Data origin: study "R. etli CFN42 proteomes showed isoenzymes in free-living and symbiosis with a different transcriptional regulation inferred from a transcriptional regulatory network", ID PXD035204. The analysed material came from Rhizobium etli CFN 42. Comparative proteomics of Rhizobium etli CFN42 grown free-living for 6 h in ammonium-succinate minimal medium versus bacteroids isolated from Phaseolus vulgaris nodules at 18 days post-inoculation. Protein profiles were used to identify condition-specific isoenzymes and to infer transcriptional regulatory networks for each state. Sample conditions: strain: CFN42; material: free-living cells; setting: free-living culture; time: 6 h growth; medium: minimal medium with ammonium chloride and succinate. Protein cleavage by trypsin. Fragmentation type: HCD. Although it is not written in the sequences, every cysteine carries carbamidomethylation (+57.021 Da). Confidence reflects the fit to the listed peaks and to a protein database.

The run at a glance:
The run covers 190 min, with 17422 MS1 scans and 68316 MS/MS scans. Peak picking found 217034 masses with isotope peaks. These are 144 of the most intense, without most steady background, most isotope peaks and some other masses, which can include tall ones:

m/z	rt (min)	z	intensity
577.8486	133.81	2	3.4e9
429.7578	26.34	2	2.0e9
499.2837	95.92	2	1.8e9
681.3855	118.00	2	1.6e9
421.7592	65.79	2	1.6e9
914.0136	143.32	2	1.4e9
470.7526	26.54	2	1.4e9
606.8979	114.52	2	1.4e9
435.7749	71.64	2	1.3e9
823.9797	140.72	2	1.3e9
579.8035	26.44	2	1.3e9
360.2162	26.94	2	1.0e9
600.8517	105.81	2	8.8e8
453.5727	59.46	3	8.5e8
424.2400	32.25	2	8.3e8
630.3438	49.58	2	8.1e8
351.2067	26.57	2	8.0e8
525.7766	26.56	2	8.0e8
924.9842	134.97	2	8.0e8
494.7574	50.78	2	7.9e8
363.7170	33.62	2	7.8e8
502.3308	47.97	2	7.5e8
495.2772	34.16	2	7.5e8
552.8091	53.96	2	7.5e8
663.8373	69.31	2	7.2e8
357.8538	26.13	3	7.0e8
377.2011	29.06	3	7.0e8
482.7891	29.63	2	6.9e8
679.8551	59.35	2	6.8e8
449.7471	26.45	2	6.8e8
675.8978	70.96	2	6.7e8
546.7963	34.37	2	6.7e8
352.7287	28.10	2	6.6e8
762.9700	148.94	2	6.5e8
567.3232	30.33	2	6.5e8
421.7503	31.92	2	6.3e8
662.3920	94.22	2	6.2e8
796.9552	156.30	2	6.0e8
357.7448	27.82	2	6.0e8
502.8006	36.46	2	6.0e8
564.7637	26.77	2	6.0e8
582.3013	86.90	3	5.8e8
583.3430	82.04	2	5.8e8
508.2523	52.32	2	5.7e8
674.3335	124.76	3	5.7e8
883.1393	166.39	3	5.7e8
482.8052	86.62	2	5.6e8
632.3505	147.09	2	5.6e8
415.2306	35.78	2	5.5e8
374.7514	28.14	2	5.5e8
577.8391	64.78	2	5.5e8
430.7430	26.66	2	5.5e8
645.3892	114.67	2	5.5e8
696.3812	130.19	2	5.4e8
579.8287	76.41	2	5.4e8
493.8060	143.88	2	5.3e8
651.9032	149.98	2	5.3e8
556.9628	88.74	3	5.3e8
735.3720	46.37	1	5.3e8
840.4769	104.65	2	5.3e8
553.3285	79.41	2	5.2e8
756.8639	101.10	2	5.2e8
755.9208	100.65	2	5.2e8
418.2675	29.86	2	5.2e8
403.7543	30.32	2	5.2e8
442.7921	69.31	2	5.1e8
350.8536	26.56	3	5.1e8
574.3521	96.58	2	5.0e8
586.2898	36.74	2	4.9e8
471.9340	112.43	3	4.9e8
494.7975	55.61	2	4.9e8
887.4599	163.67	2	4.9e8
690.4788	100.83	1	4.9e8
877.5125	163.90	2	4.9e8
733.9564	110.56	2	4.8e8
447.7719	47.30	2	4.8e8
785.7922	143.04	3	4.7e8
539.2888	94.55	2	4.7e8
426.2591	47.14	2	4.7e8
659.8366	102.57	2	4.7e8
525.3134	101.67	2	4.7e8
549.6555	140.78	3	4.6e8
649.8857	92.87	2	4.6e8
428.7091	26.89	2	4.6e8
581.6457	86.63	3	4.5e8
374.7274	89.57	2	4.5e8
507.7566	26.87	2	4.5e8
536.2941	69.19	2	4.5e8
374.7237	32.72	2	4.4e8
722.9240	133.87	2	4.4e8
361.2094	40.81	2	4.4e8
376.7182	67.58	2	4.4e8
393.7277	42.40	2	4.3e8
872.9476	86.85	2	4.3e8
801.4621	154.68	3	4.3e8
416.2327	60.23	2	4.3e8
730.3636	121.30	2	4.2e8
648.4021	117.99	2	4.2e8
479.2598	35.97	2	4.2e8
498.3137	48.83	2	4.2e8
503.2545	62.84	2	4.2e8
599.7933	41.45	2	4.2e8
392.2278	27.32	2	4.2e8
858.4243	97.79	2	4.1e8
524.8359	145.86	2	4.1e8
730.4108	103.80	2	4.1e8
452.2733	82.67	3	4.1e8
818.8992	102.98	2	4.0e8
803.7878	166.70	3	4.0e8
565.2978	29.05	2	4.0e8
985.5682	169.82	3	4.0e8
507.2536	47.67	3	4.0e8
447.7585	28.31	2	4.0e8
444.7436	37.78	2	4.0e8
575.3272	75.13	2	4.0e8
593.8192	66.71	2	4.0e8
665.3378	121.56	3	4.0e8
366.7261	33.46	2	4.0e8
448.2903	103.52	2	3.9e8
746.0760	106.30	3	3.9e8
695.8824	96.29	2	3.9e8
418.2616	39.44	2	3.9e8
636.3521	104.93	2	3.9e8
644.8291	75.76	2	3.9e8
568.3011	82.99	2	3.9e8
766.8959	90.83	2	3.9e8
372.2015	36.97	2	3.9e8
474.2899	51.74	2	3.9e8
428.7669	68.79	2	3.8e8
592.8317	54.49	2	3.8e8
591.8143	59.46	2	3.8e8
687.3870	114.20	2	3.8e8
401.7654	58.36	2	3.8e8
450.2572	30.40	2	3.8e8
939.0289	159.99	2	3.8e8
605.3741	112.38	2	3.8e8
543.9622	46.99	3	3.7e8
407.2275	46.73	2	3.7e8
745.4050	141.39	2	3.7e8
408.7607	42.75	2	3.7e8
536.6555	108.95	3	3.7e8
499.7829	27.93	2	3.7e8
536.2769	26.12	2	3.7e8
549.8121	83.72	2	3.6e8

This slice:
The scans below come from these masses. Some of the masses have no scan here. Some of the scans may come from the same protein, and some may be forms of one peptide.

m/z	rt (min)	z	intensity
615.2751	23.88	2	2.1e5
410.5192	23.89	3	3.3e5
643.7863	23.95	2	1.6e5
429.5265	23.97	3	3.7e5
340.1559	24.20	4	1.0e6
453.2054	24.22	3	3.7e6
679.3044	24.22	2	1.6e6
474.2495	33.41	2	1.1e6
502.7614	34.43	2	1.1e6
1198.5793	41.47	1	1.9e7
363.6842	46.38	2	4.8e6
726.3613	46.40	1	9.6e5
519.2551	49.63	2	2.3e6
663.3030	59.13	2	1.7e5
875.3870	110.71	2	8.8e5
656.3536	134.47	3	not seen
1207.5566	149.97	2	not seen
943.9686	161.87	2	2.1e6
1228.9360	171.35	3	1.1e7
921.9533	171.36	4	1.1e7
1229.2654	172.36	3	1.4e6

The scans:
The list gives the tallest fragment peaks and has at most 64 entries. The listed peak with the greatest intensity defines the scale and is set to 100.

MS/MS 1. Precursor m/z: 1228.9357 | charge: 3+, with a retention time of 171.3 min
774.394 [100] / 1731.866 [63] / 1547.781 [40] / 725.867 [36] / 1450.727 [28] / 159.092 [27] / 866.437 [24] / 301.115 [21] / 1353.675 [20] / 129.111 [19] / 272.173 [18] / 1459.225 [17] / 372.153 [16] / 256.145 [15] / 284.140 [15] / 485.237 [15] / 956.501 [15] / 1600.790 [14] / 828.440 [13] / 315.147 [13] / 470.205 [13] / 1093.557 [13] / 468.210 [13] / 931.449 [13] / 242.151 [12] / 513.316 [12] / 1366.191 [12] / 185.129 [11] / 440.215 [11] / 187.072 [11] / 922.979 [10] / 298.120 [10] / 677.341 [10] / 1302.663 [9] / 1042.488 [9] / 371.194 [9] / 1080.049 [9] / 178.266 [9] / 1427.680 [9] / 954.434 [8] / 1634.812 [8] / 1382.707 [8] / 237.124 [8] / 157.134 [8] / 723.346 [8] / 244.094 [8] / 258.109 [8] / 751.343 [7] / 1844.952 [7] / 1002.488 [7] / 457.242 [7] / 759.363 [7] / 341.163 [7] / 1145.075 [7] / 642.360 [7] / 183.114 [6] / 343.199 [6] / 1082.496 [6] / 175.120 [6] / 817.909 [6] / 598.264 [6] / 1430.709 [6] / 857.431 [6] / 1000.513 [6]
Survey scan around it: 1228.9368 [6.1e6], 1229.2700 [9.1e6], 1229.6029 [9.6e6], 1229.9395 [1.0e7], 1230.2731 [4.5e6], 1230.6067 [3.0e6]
Call: IAGENPWGEGATTLEWQLPSPPPYHQWEQLPR (99%)
Protein: Cytochrome c oxidase subunit 1 (ctaD, Q2KBM2)
Assignments: y1 = 175.120, y2 = 272.173, y4 = 513.316, y5 = 642.360, y6 = 828.440, y7 = 956.501, y8 = 1093.557, y10 = 1353.675, y10²⁺ = 677.341, y11 = 1450.727, y11²⁺ = 725.867, y12 = 1547.781, y12²⁺ = 774.394, y13 = 1634.812, y13²⁺ = 817.909, y14 = 1731.866, y14²⁺ = 866.437, y15 = 1844.952, y15²⁺ = 922.979, y17²⁺ = 1080.049, y23²⁺ = 1366.191, y24²⁺ = 1430.709, y25²⁺ = 1459.225, y27²⁺ = 1600.790, b2 = 185.129, b3 = 242.151, b4 = 371.194, b5 = 485.237, b9 = 954.434, b11 = 1082.496, y14-H2O²⁺ = 857.431, b5-NH3 = 468.210, b7-NH3 = 751.343, a2 = 157.134, a4 = 343.199, a5 = 457.242, internal GE = 187.072, internal EN = 244.094, internal PW-CO = 256.145, internal EQ = 258.109, internal PW = 284.140, internal GEN = 301.115, internal WQ = 315.147, internal PWG = 341.163, internal AGEN = 372.153, internal PWGE = 470.205, internal PWGEGA = 598.264, imm W = 159.092

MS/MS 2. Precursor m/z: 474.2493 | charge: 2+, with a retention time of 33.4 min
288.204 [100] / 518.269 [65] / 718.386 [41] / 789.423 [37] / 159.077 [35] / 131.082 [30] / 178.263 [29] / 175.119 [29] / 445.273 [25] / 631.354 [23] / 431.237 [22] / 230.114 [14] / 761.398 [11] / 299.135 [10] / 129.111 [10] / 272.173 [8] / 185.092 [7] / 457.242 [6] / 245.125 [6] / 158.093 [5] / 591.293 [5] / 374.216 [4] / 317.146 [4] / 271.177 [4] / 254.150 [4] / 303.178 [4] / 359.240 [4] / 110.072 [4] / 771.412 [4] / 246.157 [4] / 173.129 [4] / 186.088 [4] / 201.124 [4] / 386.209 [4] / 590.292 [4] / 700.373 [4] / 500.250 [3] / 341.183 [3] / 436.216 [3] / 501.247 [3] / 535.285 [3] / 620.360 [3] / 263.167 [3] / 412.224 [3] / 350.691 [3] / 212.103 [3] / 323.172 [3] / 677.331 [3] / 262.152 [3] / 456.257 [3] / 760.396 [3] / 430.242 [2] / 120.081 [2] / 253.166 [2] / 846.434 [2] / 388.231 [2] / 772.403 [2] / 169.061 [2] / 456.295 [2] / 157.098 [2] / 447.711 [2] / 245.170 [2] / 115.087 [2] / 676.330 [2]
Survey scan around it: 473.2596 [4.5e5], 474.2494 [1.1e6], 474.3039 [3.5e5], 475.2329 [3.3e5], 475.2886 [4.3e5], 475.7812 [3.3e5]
Call: SAASLSGAGAR (99%)
Protein: Adenosylhomocysteinase (ahcY, Q2KE72)
Assignments: y1 = 175.119, y2 = 246.157, y3 = 303.178, y4 = 374.216, y5 = 431.237, y6 = 518.269, y7 = 631.354, y8 = 718.386, y9 = 789.423, b2 = 159.077, b3 = 230.114, b4 = 317.146, y1-NH3 = 158.093, y6-NH3 = 501.247, y8-H2O = 700.373, y8-H2O²⁺ = 350.691, y9-H2O = 771.412, y9-NH3 = 772.403, y9-H2O²⁺ = 386.209, b3-H2O = 212.103, b4-H2O = 299.135, b5-H2O = 412.224, a2 = 131.082, internal SL-CO = 173.129, internal GAG = 186.088, internal SL = 201.124

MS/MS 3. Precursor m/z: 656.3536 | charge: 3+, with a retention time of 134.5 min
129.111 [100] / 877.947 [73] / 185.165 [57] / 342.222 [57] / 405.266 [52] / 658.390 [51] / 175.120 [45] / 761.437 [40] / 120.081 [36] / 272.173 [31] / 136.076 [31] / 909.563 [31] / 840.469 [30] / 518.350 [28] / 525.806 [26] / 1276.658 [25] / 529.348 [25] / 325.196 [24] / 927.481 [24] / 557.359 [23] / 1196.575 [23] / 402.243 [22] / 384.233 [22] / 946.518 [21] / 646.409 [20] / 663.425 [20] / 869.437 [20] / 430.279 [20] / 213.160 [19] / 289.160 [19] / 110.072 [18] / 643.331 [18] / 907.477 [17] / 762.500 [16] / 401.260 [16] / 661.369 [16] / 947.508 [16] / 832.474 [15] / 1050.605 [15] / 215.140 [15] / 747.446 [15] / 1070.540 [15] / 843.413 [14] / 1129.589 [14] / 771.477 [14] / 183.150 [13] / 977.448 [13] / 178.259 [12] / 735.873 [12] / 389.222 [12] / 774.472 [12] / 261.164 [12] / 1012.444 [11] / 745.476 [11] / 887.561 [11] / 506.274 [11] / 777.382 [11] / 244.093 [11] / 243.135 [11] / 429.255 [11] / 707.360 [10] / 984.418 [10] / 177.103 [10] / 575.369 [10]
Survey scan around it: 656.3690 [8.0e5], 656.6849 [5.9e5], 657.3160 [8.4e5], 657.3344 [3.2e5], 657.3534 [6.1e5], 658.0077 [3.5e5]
Call: IVGNIGHFDNEIEVAALR (99%)
Protein: Adenosylhomocysteinase (ahcY, Q2KE72)
Assignments: y1 = 175.120, y4 = 430.279, y5 = 529.348, y6 = 658.390, y7 = 771.477, y10 = 1129.589, y11 = 1276.658, y12²⁺ = 707.360, y13²⁺ = 735.873, y16²⁺ = 877.947, y17²⁺ = 927.481, b2 = 213.160, b11 = 1196.575, y16-NH3²⁺ = 869.437, a2 = 185.165, imm H = 110.072, imm F = 120.081

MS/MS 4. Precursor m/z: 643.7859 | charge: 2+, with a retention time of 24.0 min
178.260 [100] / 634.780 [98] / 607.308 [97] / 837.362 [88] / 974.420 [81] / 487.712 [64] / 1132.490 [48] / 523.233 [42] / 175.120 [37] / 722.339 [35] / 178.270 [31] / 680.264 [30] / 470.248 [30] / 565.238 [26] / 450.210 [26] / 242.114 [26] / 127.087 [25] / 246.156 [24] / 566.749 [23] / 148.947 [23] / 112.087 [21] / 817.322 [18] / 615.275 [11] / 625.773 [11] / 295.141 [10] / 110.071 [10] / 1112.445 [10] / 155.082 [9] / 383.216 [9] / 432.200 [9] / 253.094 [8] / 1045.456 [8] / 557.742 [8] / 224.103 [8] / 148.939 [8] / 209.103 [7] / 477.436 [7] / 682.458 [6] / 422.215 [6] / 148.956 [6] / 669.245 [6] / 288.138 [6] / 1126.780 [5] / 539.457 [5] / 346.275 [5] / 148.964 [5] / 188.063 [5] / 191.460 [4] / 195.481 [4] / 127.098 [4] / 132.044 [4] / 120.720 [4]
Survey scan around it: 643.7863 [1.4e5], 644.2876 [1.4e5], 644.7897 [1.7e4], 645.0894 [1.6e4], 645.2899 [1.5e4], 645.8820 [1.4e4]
Call: GPSAHDDHSHAR (99%)
Protein: Cytochrome c oxidase subunit 1 (ctaD, Q2KBM2)
Assignments: y1 = 175.120, y2 = 246.156, y3 = 383.216, y4 = 470.248, y5 = 607.308, y6 = 722.339, y7 = 837.362, y8 = 974.420, y8²⁺ = 487.712, y9 = 1045.456, y9²⁺ = 523.233, y10 = 1132.490, y10²⁺ = 566.749, y11²⁺ = 615.275, b2 = 155.082, b3 = 242.114, b5 = 450.210, b6 = 565.238, b7 = 680.264, b8 = 817.322, b11 = 1112.445, y10-H2O²⁺ = 557.742, b3-H2O = 224.103, b4-H2O = 295.141, b5-H2O = 432.200, a2 = 127.087, a5 = 422.215, parent-H2O²⁺ = 634.780, internal AH = 209.103, internal HD = 253.094, imm H = 110.071, imm R-NH3 = 112.087

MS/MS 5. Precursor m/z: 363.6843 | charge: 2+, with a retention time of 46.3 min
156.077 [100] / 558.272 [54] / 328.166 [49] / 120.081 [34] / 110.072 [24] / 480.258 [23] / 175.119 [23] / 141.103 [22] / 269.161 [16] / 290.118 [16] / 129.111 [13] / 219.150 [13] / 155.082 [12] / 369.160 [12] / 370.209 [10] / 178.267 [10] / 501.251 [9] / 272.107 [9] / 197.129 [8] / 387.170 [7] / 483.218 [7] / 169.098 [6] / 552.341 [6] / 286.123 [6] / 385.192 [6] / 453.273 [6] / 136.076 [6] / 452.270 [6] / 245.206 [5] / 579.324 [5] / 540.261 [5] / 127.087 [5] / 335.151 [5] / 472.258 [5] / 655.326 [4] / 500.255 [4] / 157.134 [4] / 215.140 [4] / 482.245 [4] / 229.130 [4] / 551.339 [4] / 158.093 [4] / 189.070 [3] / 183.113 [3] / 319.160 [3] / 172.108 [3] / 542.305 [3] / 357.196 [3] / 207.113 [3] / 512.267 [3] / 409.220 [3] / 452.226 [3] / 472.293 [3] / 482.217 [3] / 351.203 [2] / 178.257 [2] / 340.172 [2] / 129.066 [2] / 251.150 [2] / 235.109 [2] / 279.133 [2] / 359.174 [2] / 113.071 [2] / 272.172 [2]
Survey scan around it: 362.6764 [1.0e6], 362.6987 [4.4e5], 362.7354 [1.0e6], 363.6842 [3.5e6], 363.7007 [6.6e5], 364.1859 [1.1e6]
Call: APGMTLH (99%)
Protein: Cytochrome c oxidase subunit 1 (ctaD, Q2KBM2)
Assignments: y1 = 156.077, y2 = 269.161, y3 = 370.209, y4 = 501.251, y5 = 558.272, y6 = 655.326, y6²⁺ = 328.166, b2 = 169.098, y2-H2O = 251.150, y5-H2O = 540.261, y6-H2O²⁺ = 319.160, a2 = 141.103, internal PG-CO = 127.087, internal PG = 155.082, internal GM = 189.070, internal TL-H2O = 197.129, internal TL = 215.140, internal GMT-H2O = 272.107, internal PGM = 286.123, internal GMT = 290.118, internal PGMT = 387.170, internal PGMTL = 500.255, imm H = 110.072

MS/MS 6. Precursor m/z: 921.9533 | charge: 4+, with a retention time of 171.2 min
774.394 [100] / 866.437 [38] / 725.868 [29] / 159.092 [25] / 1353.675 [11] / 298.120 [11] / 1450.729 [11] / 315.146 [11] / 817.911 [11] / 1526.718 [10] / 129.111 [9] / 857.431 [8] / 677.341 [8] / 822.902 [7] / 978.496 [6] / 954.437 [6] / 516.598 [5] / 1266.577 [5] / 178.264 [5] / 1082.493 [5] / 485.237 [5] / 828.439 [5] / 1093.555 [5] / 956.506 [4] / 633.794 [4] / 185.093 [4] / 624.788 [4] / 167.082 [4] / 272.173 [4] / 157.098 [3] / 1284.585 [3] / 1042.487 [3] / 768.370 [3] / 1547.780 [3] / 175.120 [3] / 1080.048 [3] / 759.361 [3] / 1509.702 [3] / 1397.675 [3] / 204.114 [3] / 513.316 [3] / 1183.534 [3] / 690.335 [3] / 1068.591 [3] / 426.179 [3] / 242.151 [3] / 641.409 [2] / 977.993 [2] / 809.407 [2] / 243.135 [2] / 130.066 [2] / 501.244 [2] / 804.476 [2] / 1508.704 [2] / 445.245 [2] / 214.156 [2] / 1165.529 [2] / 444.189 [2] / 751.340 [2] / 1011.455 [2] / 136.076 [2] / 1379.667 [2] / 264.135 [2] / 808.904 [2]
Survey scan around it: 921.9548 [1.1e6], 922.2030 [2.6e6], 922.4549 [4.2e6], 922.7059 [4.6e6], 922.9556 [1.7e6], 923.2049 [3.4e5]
The same neutral mass as scan 1, at another charge and at about the same time. Recurring here: that scan's y10²⁺, y11, y11²⁺, y12, y12²⁺, y13²⁺, y14²⁺ and y17²⁺.
Call: IAGENPWGEGATTLEWQLPSPPPYHQWEQLPR (99%)
Protein: Cytochrome c oxidase subunit 1 (ctaD, Q2KBM2)
Assignments: y1 = 175.120, y2 = 272.173, y4 = 513.316, y6 = 828.439, y7 = 956.506, y8 = 1093.555, y10 = 1353.675, y10²⁺ = 677.341, y11 = 1450.729, y11²⁺ = 725.868, y12 = 1547.780, y12²⁺ = 774.394, y12³⁺ = 516.598, y13²⁺ = 817.911, y14²⁺ = 866.437, y17²⁺ = 1080.048, b3 = 242.151, b5 = 485.237, b7 = 768.370, b9 = 954.437, b10 = 1011.455, b11 = 1082.493, b12 = 1183.534, b13 = 1284.585, b14 = 1397.675, b15 = 1526.718, y13-H2O²⁺ = 808.904, y14-H2O²⁺ = 857.431, y16-NH3²⁺ = 978.496, b7-NH3 = 751.340, b12-H2O = 1165.529, b13-H2O = 1266.577, b14-H2O = 1379.667, b15-H2O = 1508.704, b15-NH3 = 1509.702, a3 = 214.156, internal PS-CO = 157.098, internal PS-H2O = 167.082, internal PS = 185.093, internal LE = 243.135, internal WQ = 315.146, internal EWQ-H2O = 426.179, internal EWQ = 444.189, imm Y = 136.076, imm W = 159.092, y13-H2O²⁺ iso1 = 809.407

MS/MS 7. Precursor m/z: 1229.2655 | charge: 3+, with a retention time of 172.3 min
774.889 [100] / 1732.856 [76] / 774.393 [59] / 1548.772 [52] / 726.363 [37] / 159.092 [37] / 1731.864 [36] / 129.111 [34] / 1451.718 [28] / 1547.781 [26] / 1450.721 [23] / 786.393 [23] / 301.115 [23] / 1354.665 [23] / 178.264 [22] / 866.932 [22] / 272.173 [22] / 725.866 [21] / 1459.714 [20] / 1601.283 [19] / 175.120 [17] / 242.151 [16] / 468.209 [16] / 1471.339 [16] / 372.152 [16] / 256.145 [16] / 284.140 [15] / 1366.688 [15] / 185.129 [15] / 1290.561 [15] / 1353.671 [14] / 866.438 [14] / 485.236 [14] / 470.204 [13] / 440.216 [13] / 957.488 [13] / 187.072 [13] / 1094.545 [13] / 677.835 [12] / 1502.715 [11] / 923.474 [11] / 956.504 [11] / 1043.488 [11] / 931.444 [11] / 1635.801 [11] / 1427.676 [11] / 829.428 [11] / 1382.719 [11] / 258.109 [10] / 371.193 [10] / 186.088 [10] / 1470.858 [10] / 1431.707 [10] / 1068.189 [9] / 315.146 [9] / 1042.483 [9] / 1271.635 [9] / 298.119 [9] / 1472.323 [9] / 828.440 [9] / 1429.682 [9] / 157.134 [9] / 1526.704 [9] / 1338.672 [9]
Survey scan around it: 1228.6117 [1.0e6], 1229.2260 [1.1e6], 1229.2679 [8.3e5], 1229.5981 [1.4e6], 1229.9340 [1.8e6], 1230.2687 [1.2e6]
Compared with scan 1, this peptide measures about 0.99 Da heavier. Recurring here: that scan's b2, b3, b4, b5, y1, y2 and y6. Moved by the same mass, divided by the ion's charge: scan 1's y7 to 957.488, y8 to 1094.545, y10 to 1354.665, y10²⁺ to 677.835, y11 to 1451.718.
Call: IAGENPWGEGATTLEWQLPSPPPYHQ(deam)WEQLPR (65%); IAGENPWGEGATTLEWQLPSPPPYHQWEQ(deam)LPR (30%)
The site of the modification is ambiguous.
Protein: Cytochrome c oxidase subunit 1 (ctaD, Q2KBM2)
Assignments (first sequence): y1 = 175.120, y2 = 272.173, y6 = 828.440, y7 = 957.488, y8 = 1094.545, y10 = 1354.665, y10²⁺ = 677.835, y11 = 1451.718, y11²⁺ = 726.363, y12 = 1548.772, y12²⁺ = 774.889, y13 = 1635.801, y14 = 1732.856, y14²⁺ = 866.932, y15²⁺ = 923.474, y23²⁺ = 1366.688, y25²⁺ = 1459.714, y27²⁺ = 1601.283, b2 = 185.129, b3 = 242.151, b4 = 371.193, b5 = 485.236, b26²⁺ = 1429.682, y25-H2O²⁺ = 1450.721, b5-NH3 = 468.209, a2 = 157.134, internal GE = 187.072, internal PW-CO = 256.145, internal EQ = 258.109, internal PW = 284.140, internal GEN = 301.115, internal WQ = 315.146, internal AGEN = 372.152, internal PWGE = 470.204, imm W = 159.092

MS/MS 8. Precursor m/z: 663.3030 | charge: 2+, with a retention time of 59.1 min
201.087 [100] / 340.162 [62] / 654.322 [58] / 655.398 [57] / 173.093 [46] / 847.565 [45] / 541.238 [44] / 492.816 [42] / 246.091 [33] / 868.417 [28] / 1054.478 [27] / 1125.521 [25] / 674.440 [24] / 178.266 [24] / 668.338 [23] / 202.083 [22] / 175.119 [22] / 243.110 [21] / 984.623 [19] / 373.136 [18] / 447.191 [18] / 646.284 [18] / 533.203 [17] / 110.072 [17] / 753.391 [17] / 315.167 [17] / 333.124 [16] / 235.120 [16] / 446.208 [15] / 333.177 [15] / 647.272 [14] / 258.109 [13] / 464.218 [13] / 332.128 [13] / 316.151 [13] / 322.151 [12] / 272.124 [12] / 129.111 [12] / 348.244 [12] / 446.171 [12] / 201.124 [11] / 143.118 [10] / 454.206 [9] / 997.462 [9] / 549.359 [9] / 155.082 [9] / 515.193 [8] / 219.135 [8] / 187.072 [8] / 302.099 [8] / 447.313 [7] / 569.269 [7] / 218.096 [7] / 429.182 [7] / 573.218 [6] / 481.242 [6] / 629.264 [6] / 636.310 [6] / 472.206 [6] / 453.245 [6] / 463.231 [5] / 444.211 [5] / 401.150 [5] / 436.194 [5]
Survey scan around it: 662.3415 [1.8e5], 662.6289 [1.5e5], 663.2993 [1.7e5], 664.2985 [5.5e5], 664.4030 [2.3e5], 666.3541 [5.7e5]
Call: AEAGEDVLSNPHS (99%)
Protein: Adenosylhomocysteinase (ahcY, Q2KE72)
Assignments: y2 = 243.110, y3 = 340.162, y4 = 454.206, y5 = 541.238, y6 = 654.322, y7 = 753.391, y8 = 868.417, y9 = 997.462, y10 = 1054.478, y11 = 1125.521, b2 = 201.087, b3 = 272.124, b6 = 573.218, y3-H2O = 322.151, y4-H2O = 436.194, y6-H2O = 636.310, a2 = 173.093, internal GE = 187.072, internal LS = 201.124, internal SN = 202.083, internal PH = 235.120, internal EAG = 258.109, internal GED = 302.099, internal LSN = 315.167, internal AGED = 373.136, imm H = 110.072

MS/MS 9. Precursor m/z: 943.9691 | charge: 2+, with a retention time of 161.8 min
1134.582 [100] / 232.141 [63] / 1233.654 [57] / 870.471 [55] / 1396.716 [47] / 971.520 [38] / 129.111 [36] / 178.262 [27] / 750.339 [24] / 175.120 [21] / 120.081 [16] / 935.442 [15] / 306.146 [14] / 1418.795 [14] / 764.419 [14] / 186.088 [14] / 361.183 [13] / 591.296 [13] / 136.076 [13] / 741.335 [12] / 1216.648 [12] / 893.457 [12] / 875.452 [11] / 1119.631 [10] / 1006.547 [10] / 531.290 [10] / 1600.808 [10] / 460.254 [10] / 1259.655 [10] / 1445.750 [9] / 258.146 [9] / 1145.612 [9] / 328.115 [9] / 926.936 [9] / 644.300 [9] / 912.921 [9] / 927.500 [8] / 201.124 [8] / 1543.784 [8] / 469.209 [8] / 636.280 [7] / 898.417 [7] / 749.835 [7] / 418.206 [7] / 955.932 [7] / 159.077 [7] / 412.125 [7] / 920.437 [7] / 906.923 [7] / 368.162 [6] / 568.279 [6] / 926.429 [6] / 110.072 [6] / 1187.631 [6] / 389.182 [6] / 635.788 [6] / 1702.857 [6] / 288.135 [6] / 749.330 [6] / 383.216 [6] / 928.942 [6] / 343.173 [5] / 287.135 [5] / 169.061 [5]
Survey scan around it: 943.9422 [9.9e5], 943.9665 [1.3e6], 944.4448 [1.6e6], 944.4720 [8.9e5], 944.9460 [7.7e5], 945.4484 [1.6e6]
Call: GQTGFYVYTPLELADGR (99%)
Protein: SURF1-like protein (NXC12_CH00983, A0AAN1BD60)
Assignments: y1 = 175.120, y2 = 232.141, y4 = 418.206, y5 = 531.290, y8 = 870.471, y9 = 971.520, y10 = 1134.582, y11 = 1233.654, y12 = 1396.716, y13 = 1543.784, y14 = 1600.808, b2 = 186.088, b3 = 287.135, b2-NH3 = 169.061, b6-H2O = 636.280, b8-H2O = 898.417, internal TG = 159.077, internal TGF-H2O = 288.135, internal TGF = 306.146, internal GFY = 368.162, internal TGFY = 469.209, imm F = 120.081, imm Y = 136.076

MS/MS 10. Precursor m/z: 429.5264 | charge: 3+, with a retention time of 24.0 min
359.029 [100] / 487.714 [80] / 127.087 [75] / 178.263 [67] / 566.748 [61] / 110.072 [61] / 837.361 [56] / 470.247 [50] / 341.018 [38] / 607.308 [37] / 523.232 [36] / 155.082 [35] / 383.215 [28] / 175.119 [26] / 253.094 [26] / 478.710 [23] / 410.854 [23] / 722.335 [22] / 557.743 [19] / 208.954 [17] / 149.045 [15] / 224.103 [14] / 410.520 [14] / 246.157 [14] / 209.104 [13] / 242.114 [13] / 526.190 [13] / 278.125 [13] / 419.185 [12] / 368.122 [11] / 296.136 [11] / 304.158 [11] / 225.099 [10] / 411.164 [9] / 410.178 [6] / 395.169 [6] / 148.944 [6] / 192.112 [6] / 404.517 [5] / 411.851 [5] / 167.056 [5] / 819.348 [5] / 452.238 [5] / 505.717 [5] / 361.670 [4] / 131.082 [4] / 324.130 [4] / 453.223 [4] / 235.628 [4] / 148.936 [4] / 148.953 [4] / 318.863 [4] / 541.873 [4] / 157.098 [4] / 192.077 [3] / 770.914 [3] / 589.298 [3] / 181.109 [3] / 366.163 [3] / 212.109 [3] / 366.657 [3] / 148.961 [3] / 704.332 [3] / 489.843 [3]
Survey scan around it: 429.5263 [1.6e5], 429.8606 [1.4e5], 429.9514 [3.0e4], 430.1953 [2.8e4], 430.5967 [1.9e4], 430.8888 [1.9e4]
The same neutral mass as scan 4, in a different charge state and at about the same time. The peaks in common include that scan's y3, y4, y5, y6, y7, y8²⁺, y9²⁺ and y10²⁺.
Call: GPSAHDDHSHAR (99%)
Protein: Cytochrome c oxidase subunit 1 (ctaD, Q2KBM2)
Assignments: y1 = 175.119, y2 = 246.157, y3 = 383.215, y3²⁺ = 192.112, y4 = 470.247, y4²⁺ = 235.628, y5 = 607.308, y5²⁺ = 304.158, y6 = 722.335, y6²⁺ = 361.670, y7 = 837.361, y7²⁺ = 419.185, y8²⁺ = 487.714, y9²⁺ = 523.232, y10²⁺ = 566.748, y11³⁺ = 410.520, b2 = 155.082, b3 = 242.114, y4-H2O = 452.238, y4-NH3 = 453.223, y5-H2O = 589.298, y7-H2O = 819.348, y7-H2O²⁺ = 410.178, y8-H2O²⁺ = 478.710, y10-H2O²⁺ = 557.743, b3-H2O = 224.103, a2 = 127.087, internal AH-CO = 181.109, internal AH = 209.104, internal HS = 225.099, internal HD = 253.094, internal SAH-H2O = 278.125, internal SAH = 296.136, internal AHD = 324.130, internal HDD = 368.122, internal SAHD = 411.164, imm H = 110.072

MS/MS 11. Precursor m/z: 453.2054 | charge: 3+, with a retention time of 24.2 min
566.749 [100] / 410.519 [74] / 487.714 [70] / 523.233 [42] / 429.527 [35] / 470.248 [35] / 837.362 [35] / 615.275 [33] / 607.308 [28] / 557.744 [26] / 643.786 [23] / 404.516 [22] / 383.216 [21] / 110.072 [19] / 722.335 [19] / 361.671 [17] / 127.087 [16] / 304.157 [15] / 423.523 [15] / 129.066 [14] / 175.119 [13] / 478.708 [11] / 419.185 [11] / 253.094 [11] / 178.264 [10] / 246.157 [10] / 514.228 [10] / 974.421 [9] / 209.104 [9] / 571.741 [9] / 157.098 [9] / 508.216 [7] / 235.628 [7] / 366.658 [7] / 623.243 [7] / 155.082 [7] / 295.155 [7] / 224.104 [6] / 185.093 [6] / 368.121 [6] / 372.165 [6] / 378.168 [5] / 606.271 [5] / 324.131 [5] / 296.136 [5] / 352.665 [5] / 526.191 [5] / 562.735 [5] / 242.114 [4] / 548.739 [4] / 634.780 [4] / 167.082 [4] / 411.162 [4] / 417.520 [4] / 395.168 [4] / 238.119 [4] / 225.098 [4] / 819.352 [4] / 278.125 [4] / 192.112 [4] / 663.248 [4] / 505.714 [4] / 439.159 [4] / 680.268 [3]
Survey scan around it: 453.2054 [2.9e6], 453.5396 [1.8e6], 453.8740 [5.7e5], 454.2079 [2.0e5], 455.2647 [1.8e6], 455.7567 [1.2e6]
Compared with scan 10, this peptide measures about 71.04 Da heavier. Recurring here: that scan's y6, y6²⁺, y7, y7²⁺, y8²⁺, y9²⁺, y10²⁺ and y11³⁺.
Call: AGPSAHDDHSHAR (99%)
Protein: Cytochrome c oxidase subunit 1 (ctaD, Q2KBM2)
Assignments: y1 = 175.119, y2 = 246.157, y3 = 383.216, y3²⁺ = 192.112, y4 = 470.248, y4²⁺ = 235.628, y5 = 607.308, y5²⁺ = 304.157, y6 = 722.335, y6²⁺ = 361.671, y7 = 837.362, y7²⁺ = 419.185, y8 = 974.421, y8²⁺ = 487.714, y9²⁺ = 523.233, y10²⁺ = 566.749, y10³⁺ = 378.168, y11²⁺ = 615.275, y11³⁺ = 410.519, y12²⁺ = 643.786, y12³⁺ = 429.527, b2 = 129.066, y5-H2O²⁺ = 295.155, y6-H2O²⁺ = 352.665, y7-H2O = 819.352, y8-H2O²⁺ = 478.708, y9-H2O²⁺ = 514.228, y10-H2O²⁺ = 557.744, y11-H2O²⁺ = 606.271, y12-H2O²⁺ = 634.780, internal GP-CO = 127.087, internal GP = 155.082, internal PS-CO = 157.098, internal PS-H2O = 167.082, internal PS = 185.093, internal AH = 209.104, internal GPS-H2O = 224.104, internal HS = 225.098, internal GPS = 242.114, internal HD = 253.094, internal SAH-H2O = 278.125, internal SAH = 296.136, internal AHD = 324.131, internal HDD = 368.121, internal SAHD = 411.162, internal AHDD = 439.159, internal PSAHD = 508.216, internal PSAHDD = 623.243, imm H = 110.072

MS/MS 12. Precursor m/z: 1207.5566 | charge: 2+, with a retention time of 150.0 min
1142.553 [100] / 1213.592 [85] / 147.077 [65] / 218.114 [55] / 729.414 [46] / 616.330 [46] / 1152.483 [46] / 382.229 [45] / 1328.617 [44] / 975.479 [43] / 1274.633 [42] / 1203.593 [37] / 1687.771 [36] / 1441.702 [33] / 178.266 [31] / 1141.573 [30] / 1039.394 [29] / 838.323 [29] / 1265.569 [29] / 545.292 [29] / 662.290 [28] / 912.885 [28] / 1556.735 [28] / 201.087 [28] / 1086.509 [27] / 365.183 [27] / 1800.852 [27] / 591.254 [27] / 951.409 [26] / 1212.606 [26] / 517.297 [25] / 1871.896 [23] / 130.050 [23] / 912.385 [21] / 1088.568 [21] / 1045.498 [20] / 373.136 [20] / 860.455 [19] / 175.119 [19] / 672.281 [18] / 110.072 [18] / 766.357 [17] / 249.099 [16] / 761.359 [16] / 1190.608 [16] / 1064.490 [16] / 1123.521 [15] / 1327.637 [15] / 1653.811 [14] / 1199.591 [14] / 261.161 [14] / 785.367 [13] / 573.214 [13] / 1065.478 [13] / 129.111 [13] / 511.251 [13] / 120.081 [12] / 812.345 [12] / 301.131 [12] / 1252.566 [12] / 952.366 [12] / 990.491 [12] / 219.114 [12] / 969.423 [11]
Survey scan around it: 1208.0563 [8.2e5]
Call: AEAGEDVLSNPHSEEEEILFAQ (90%)
Protein: Adenosylhomocysteinase (ahcY, Q2KE72)
Assignments: y1 = 147.077, y2 = 218.114, y3 = 365.183, b2 = 201.087, b6 = 573.214, b7 = 672.281, b8 = 785.367, b17²⁺ = 912.385, y1-NH3 = 130.050, b10-NH3 = 969.423, b11-H2O = 1065.478, imm H = 110.072, imm F = 120.081, b17²⁺ iso1 = 912.885

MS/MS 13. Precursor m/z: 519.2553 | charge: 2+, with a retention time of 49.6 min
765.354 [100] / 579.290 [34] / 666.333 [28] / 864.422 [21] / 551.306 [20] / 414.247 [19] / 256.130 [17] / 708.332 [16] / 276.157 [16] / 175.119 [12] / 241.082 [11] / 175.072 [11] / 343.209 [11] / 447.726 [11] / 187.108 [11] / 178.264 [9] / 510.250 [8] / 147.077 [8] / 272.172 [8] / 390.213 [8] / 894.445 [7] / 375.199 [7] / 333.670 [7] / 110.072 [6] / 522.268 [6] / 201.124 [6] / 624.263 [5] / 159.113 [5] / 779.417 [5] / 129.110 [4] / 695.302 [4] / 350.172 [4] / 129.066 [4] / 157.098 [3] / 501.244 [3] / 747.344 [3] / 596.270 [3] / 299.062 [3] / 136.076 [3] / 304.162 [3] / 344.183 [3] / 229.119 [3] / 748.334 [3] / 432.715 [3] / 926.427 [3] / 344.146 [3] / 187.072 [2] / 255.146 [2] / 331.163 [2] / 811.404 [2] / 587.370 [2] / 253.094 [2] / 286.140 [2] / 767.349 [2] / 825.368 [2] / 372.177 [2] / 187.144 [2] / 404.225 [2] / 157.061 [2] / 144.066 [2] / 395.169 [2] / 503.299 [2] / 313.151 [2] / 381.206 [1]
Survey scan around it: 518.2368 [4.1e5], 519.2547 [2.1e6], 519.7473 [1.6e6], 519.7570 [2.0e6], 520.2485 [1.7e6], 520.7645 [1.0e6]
Call: (ac)-TDIDHAAPR (99%)
Protein: SURF1-like protein (NXC12_CH00983, A0AAN1BD60)
Assignments: y1 = 175.119, y2 = 272.172, y3 = 343.209, y4 = 414.247, y5 = 551.306, y5²⁺ = 276.157, y6 = 666.333, y6²⁺ = 333.670, y7 = 779.417, y7²⁺ = 390.213, y8 = 894.445, y8²⁺ = 447.726, b1 = 144.066, b3 = 372.177, b5 = 624.263, b6 = 695.302, y2-NH3 = 255.146, y7-H2O²⁺ = 381.206, b2-H2O = 241.082, b7-H2O = 748.334, a3 = 344.183, a5 = 596.270, parent-H2O²⁺ = 510.250, internal DID = 344.146, internal DHAA = 395.169, imm H = 110.072
Probably mixed in: SSVGEGFAER (2+), giving b2 = 175.072, y2 = 304.162, b4 = 331.163, y3 = 375.199, y4 = 522.268, y5 = 579.290, y6 = 708.332, y7 = 765.354, y8 = 864.422

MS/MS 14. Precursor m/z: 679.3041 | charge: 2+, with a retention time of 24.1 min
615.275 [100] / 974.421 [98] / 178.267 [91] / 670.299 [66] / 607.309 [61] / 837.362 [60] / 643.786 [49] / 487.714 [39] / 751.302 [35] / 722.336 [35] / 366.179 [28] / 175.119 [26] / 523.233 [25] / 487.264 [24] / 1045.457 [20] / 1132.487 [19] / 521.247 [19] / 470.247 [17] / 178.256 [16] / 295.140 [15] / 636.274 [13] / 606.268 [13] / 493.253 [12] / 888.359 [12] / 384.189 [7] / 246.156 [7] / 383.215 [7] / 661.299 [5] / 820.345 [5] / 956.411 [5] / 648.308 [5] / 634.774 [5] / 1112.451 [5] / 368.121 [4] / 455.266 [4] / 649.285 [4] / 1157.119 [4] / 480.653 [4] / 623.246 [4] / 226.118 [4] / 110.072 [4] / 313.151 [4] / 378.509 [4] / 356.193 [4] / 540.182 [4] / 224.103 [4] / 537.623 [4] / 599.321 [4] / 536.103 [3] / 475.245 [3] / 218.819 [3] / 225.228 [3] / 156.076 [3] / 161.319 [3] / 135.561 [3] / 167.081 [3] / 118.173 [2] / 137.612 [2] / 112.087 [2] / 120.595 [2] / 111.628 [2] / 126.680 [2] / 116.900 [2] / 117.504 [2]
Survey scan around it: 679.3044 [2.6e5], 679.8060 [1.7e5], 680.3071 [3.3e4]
Same neutral mass as scan 11, at another charge and at about the same time. The peaks in common include scan 11's y5, y6, y7, y8, y8²⁺, y9²⁺, y11²⁺ and y12²⁺.
Call: AGPSAHDDHSHAR (99%)
Protein: Cytochrome c oxidase subunit 1 (ctaD, Q2KBM2)
Assignments: y1 = 175.119, y2 = 246.156, y3 = 383.215, y4 = 470.247, y5 = 607.309, y6 = 722.336, y7 = 837.362, y8 = 974.421, y8²⁺ = 487.714, y9 = 1045.457, y9²⁺ = 523.233, y10 = 1132.487, y11²⁺ = 615.275, y12²⁺ = 643.786, b3 = 226.118, b4 = 313.151, b5 = 384.189, b6 = 521.247, b7 = 636.274, b8 = 751.302, b9 = 888.359, b11 = 1112.451, y8-H2O = 956.411, y11-H2O²⁺ = 606.268, y12-H2O²⁺ = 634.774, b4-H2O = 295.140, b5-H2O = 366.179, a5 = 356.193, a6 = 493.253, parent-H2O²⁺ = 670.299, internal HDD = 368.121, internal PSAHDD = 623.246, imm H = 110.072, imm R-NH3 = 112.087

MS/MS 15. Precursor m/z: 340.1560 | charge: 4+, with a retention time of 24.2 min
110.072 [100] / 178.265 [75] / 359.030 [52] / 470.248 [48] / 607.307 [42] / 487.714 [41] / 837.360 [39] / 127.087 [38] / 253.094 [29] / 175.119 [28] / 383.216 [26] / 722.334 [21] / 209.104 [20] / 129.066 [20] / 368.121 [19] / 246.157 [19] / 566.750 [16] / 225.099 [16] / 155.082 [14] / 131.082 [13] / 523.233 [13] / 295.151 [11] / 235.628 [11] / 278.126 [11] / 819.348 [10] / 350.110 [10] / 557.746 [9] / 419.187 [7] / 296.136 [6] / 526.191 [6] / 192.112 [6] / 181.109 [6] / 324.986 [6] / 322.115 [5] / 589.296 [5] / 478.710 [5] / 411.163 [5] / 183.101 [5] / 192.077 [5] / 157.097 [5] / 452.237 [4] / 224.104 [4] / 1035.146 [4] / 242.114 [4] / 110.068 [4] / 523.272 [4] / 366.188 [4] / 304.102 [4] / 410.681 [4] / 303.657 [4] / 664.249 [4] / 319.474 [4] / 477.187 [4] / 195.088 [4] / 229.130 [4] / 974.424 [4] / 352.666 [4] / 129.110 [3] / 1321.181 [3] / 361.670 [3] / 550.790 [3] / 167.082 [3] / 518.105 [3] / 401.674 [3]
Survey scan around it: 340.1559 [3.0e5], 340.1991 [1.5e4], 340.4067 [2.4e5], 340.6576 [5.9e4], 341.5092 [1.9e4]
Same neutral mass as scan 11, in a different charge state and at about the same time. The peaks in common include that scan's y6, y6²⁺, y7, y7²⁺, y8, y8²⁺, y9²⁺ and y10²⁺.
Call: AGPSAHDDHSHAR (99%)
Protein: Cytochrome c oxidase subunit 1 (ctaD, Q2KBM2)
Assignments: y1 = 175.119, y2 = 246.157, y3 = 383.216, y3²⁺ = 192.112, y4 = 470.248, y4²⁺ = 235.628, y5 = 607.307, y6 = 722.334, y6²⁺ = 361.670, y7 = 837.360, y7²⁺ = 419.187, y8 = 974.424, y8²⁺ = 487.714, y9²⁺ = 523.233, y10²⁺ = 566.750, b2 = 129.066, y2-NH3 = 229.130, y3-NH3 = 366.188, y4-H2O = 452.237, y5-H2O = 589.296, y5-H2O²⁺ = 295.151, y6-H2O²⁺ = 352.666, y7-H2O = 819.348, y8-H2O²⁺ = 478.710, y10-H2O²⁺ = 557.746, internal GP-CO = 127.087, internal GP = 155.082, internal AH-CO = 181.109, internal AH = 209.104, internal GPS-H2O = 224.104, internal HS = 225.099, internal GPS = 242.114, internal HD = 253.094, internal SAH-H2O = 278.126, internal SAH = 296.136, internal HDD = 368.121, internal SAHD = 411.163, internal DHSH = 477.187, imm H = 110.072

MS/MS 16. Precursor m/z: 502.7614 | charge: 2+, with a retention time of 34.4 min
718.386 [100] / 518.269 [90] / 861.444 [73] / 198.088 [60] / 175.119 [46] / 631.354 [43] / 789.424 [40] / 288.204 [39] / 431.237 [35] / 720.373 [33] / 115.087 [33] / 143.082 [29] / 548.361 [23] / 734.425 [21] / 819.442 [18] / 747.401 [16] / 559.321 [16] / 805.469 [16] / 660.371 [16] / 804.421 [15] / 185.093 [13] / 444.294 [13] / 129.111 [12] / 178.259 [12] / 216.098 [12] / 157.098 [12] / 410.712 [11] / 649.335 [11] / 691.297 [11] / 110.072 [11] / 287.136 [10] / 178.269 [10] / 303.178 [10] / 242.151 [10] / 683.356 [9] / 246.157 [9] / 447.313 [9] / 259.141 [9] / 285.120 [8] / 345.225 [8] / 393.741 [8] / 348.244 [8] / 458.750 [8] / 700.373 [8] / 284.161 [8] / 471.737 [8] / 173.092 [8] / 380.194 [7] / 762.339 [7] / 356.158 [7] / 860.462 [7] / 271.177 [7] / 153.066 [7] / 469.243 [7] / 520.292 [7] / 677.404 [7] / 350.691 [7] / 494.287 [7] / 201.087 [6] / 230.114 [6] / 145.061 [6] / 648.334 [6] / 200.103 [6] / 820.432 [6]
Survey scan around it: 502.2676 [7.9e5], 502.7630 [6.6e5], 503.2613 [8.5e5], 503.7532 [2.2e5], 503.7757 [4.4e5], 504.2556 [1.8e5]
Against scan 2, the neutral mass is about 57.02 Da heavier. The peaks in common include scan 2's y1, y2, y3, y5, y6, y7, y8 and y9. Moved by the same mass: scan 2's b2 to 216.098 (b3 here), b3 to 287.136 (b4 here).
Call: GSAASLSGAGAR (99%)
Protein: Adenosylhomocysteinase (ahcY, Q2KE72)
Assignments: y1 = 175.119, y2 = 246.157, y3 = 303.178, y5 = 431.237, y6 = 518.269, y7 = 631.354, y8 = 718.386, y9 = 789.424, y10 = 860.462, b2 = 145.061, b3 = 216.098, b4 = 287.136, y8-H2O = 700.373, y8-H2O²⁺ = 350.691, b3-H2O = 198.088, b5-H2O = 356.158, b6-H2O = 469.243, a4 = 259.141, internal AA-CO = 115.087, internal AA = 143.082, internal AGA = 200.103, internal SAA = 230.114

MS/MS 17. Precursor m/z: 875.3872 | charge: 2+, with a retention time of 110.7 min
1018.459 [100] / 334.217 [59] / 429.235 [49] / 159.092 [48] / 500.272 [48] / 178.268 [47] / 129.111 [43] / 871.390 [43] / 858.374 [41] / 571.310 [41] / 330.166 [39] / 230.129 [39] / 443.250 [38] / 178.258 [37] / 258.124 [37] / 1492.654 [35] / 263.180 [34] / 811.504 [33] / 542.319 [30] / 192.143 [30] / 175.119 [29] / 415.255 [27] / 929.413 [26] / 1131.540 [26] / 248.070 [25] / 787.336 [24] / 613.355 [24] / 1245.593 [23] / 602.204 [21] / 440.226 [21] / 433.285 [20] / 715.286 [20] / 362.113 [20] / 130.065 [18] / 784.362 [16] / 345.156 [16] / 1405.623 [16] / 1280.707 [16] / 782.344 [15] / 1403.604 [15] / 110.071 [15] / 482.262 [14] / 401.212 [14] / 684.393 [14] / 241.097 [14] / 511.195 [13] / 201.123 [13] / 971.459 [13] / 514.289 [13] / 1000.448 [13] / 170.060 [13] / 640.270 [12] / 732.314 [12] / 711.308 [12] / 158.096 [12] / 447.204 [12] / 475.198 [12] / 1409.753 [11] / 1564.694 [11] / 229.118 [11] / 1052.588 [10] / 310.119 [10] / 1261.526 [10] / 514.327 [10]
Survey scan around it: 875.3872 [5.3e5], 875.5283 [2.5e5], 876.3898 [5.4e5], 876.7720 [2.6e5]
Call: WASCNIFSTQDHAAAA (99%)
Protein: Adenosylhomocysteinase (ahcY, Q2KE72)
Assignments: y5 = 440.226, y8 = 784.362, y9 = 871.390, y10 = 1018.459, y11 = 1131.540, y12 = 1245.593, y13 = 1405.623, y14 = 1492.654, y15²⁺ = 782.344, b2 = 258.124, b3 = 345.156, b6 = 732.314, y10-H2O = 1000.448, b5-NH3 = 602.204, b6-NH3 = 715.286, a2 = 230.129, internal SCN = 362.113, internal SCNI = 475.198, imm H = 110.071, imm W = 159.092

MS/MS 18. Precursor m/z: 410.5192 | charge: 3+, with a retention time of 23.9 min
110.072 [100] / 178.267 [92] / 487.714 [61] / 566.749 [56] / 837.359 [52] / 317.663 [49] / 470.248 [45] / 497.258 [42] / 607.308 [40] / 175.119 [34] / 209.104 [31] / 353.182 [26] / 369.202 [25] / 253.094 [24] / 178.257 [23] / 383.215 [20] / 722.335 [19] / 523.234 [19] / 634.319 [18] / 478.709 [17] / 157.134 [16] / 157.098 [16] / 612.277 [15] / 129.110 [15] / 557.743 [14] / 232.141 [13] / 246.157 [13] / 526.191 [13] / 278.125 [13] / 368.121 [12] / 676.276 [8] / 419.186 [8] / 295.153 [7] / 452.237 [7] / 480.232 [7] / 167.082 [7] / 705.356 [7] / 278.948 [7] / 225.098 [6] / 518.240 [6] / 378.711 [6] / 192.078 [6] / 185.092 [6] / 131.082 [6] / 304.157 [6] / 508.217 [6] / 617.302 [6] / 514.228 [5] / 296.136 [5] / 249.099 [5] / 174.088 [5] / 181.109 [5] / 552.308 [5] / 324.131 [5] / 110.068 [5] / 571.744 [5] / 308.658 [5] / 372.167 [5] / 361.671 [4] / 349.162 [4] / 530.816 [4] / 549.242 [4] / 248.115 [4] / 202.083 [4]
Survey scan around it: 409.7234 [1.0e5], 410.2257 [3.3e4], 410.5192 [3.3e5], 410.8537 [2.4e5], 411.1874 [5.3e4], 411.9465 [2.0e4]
Compared with scan 4, this peptide measures about 57.02 Da lighter. The peaks in common include that scan's y3, y4, y5, y6, y7, y8²⁺, y9²⁺ and y10²⁺. Moved by the same mass: that scan's b3 to 185.092 (b2 here), b6 to 508.217 (b5 here).
Call: PSAHDDHSHAR (99%)
Protein: Cytochrome c oxidase subunit 1 (ctaD, Q2KBM2)
Assignments: y1 = 175.119, y2 = 246.157, y3 = 383.215, y4 = 470.248, y5 = 607.308, y5²⁺ = 304.157, y6 = 722.335, y6²⁺ = 361.671, y7 = 837.359, y7²⁺ = 419.186, y8²⁺ = 487.714, y9²⁺ = 523.234, y10²⁺ = 566.749, b2 = 185.092, b5 = 508.217, y4-H2O = 452.237, y5-H2O²⁺ = 295.153, y8-H2O²⁺ = 478.709, y9-H2O²⁺ = 514.228, y10-H2O²⁺ = 557.743, b2-H2O = 167.082, a2 = 157.098, internal AH-CO = 181.109, internal AH = 209.104, internal HS = 225.098, internal HD = 253.094, internal SAH-H2O = 278.125, internal SAH = 296.136, internal AHD = 324.131, internal HDD = 368.121, imm H = 110.072

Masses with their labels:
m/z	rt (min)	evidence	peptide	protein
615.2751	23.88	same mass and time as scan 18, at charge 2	PSAHDDHSHAR	ctaD
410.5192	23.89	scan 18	PSAHDDHSHAR	ctaD
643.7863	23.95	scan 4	GPSAHDDHSHAR	ctaD
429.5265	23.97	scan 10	GPSAHDDHSHAR	ctaD
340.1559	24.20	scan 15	AGPSAHDDHSHAR	ctaD
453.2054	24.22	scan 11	AGPSAHDDHSHAR	ctaD
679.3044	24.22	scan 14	AGPSAHDDHSHAR	ctaD
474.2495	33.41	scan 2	SAASLSGAGAR	ahcY
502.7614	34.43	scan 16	GSAASLSGAGAR	ahcY
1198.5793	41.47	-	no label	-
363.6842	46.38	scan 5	APGMTLH	ctaD
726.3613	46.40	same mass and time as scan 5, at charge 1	APGMTLH	ctaD
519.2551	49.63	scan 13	(ac)-TDIDHAAPR	SURF1-like protein (A0AAN1BD60)
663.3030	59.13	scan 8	AEAGEDVLSNPHS	ahcY
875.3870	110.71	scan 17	WASCNIFSTQDHAAAA	ahcY
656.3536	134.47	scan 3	IVGNIGHFDNEIEVAALR	ahcY
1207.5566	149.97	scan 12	AEAGEDVLSNPHSEEEEILFAQ	ahcY
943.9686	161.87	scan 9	GQTGFYVYTPLELADGR	SURF1-like protein (A0AAN1BD60)
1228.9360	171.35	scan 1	IAGENPWGEGATTLEWQLPSPPPYHQWEQLPR	ctaD
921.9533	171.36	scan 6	IAGENPWGEGATTLEWQLPSPPPYHQWEQLPR	ctaD
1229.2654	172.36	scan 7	IAGENPWGEGATTLEWQLPSPPPYHQ(deam)WEQLPR (site uncertain)	ctaD

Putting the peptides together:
- Scans 1, 4, 5, 6, 7, 10, 11, 14, 15 and 18: 5 peptides of Cytochrome c oxidase subunit 1 (ctaD, Q2KBM2). These scans cover residues 2-14, 226-232 and 533-564 of its 566 residues.
- Scans 2, 3, 8, 12, 16 and 17: 6 peptides of Adenosylhomocysteinase (ahcY, Q2KE72). These scans cover residues 76-91, 146-167, 263-274 and 331-348 of its 466 residues.
- Scans 9 and 13: 2 peptides of SURF1-like protein (NXC12_CH00983, A0AAN1BD60). These scans cover residues 2-10 and 98-114 of its 251 residues.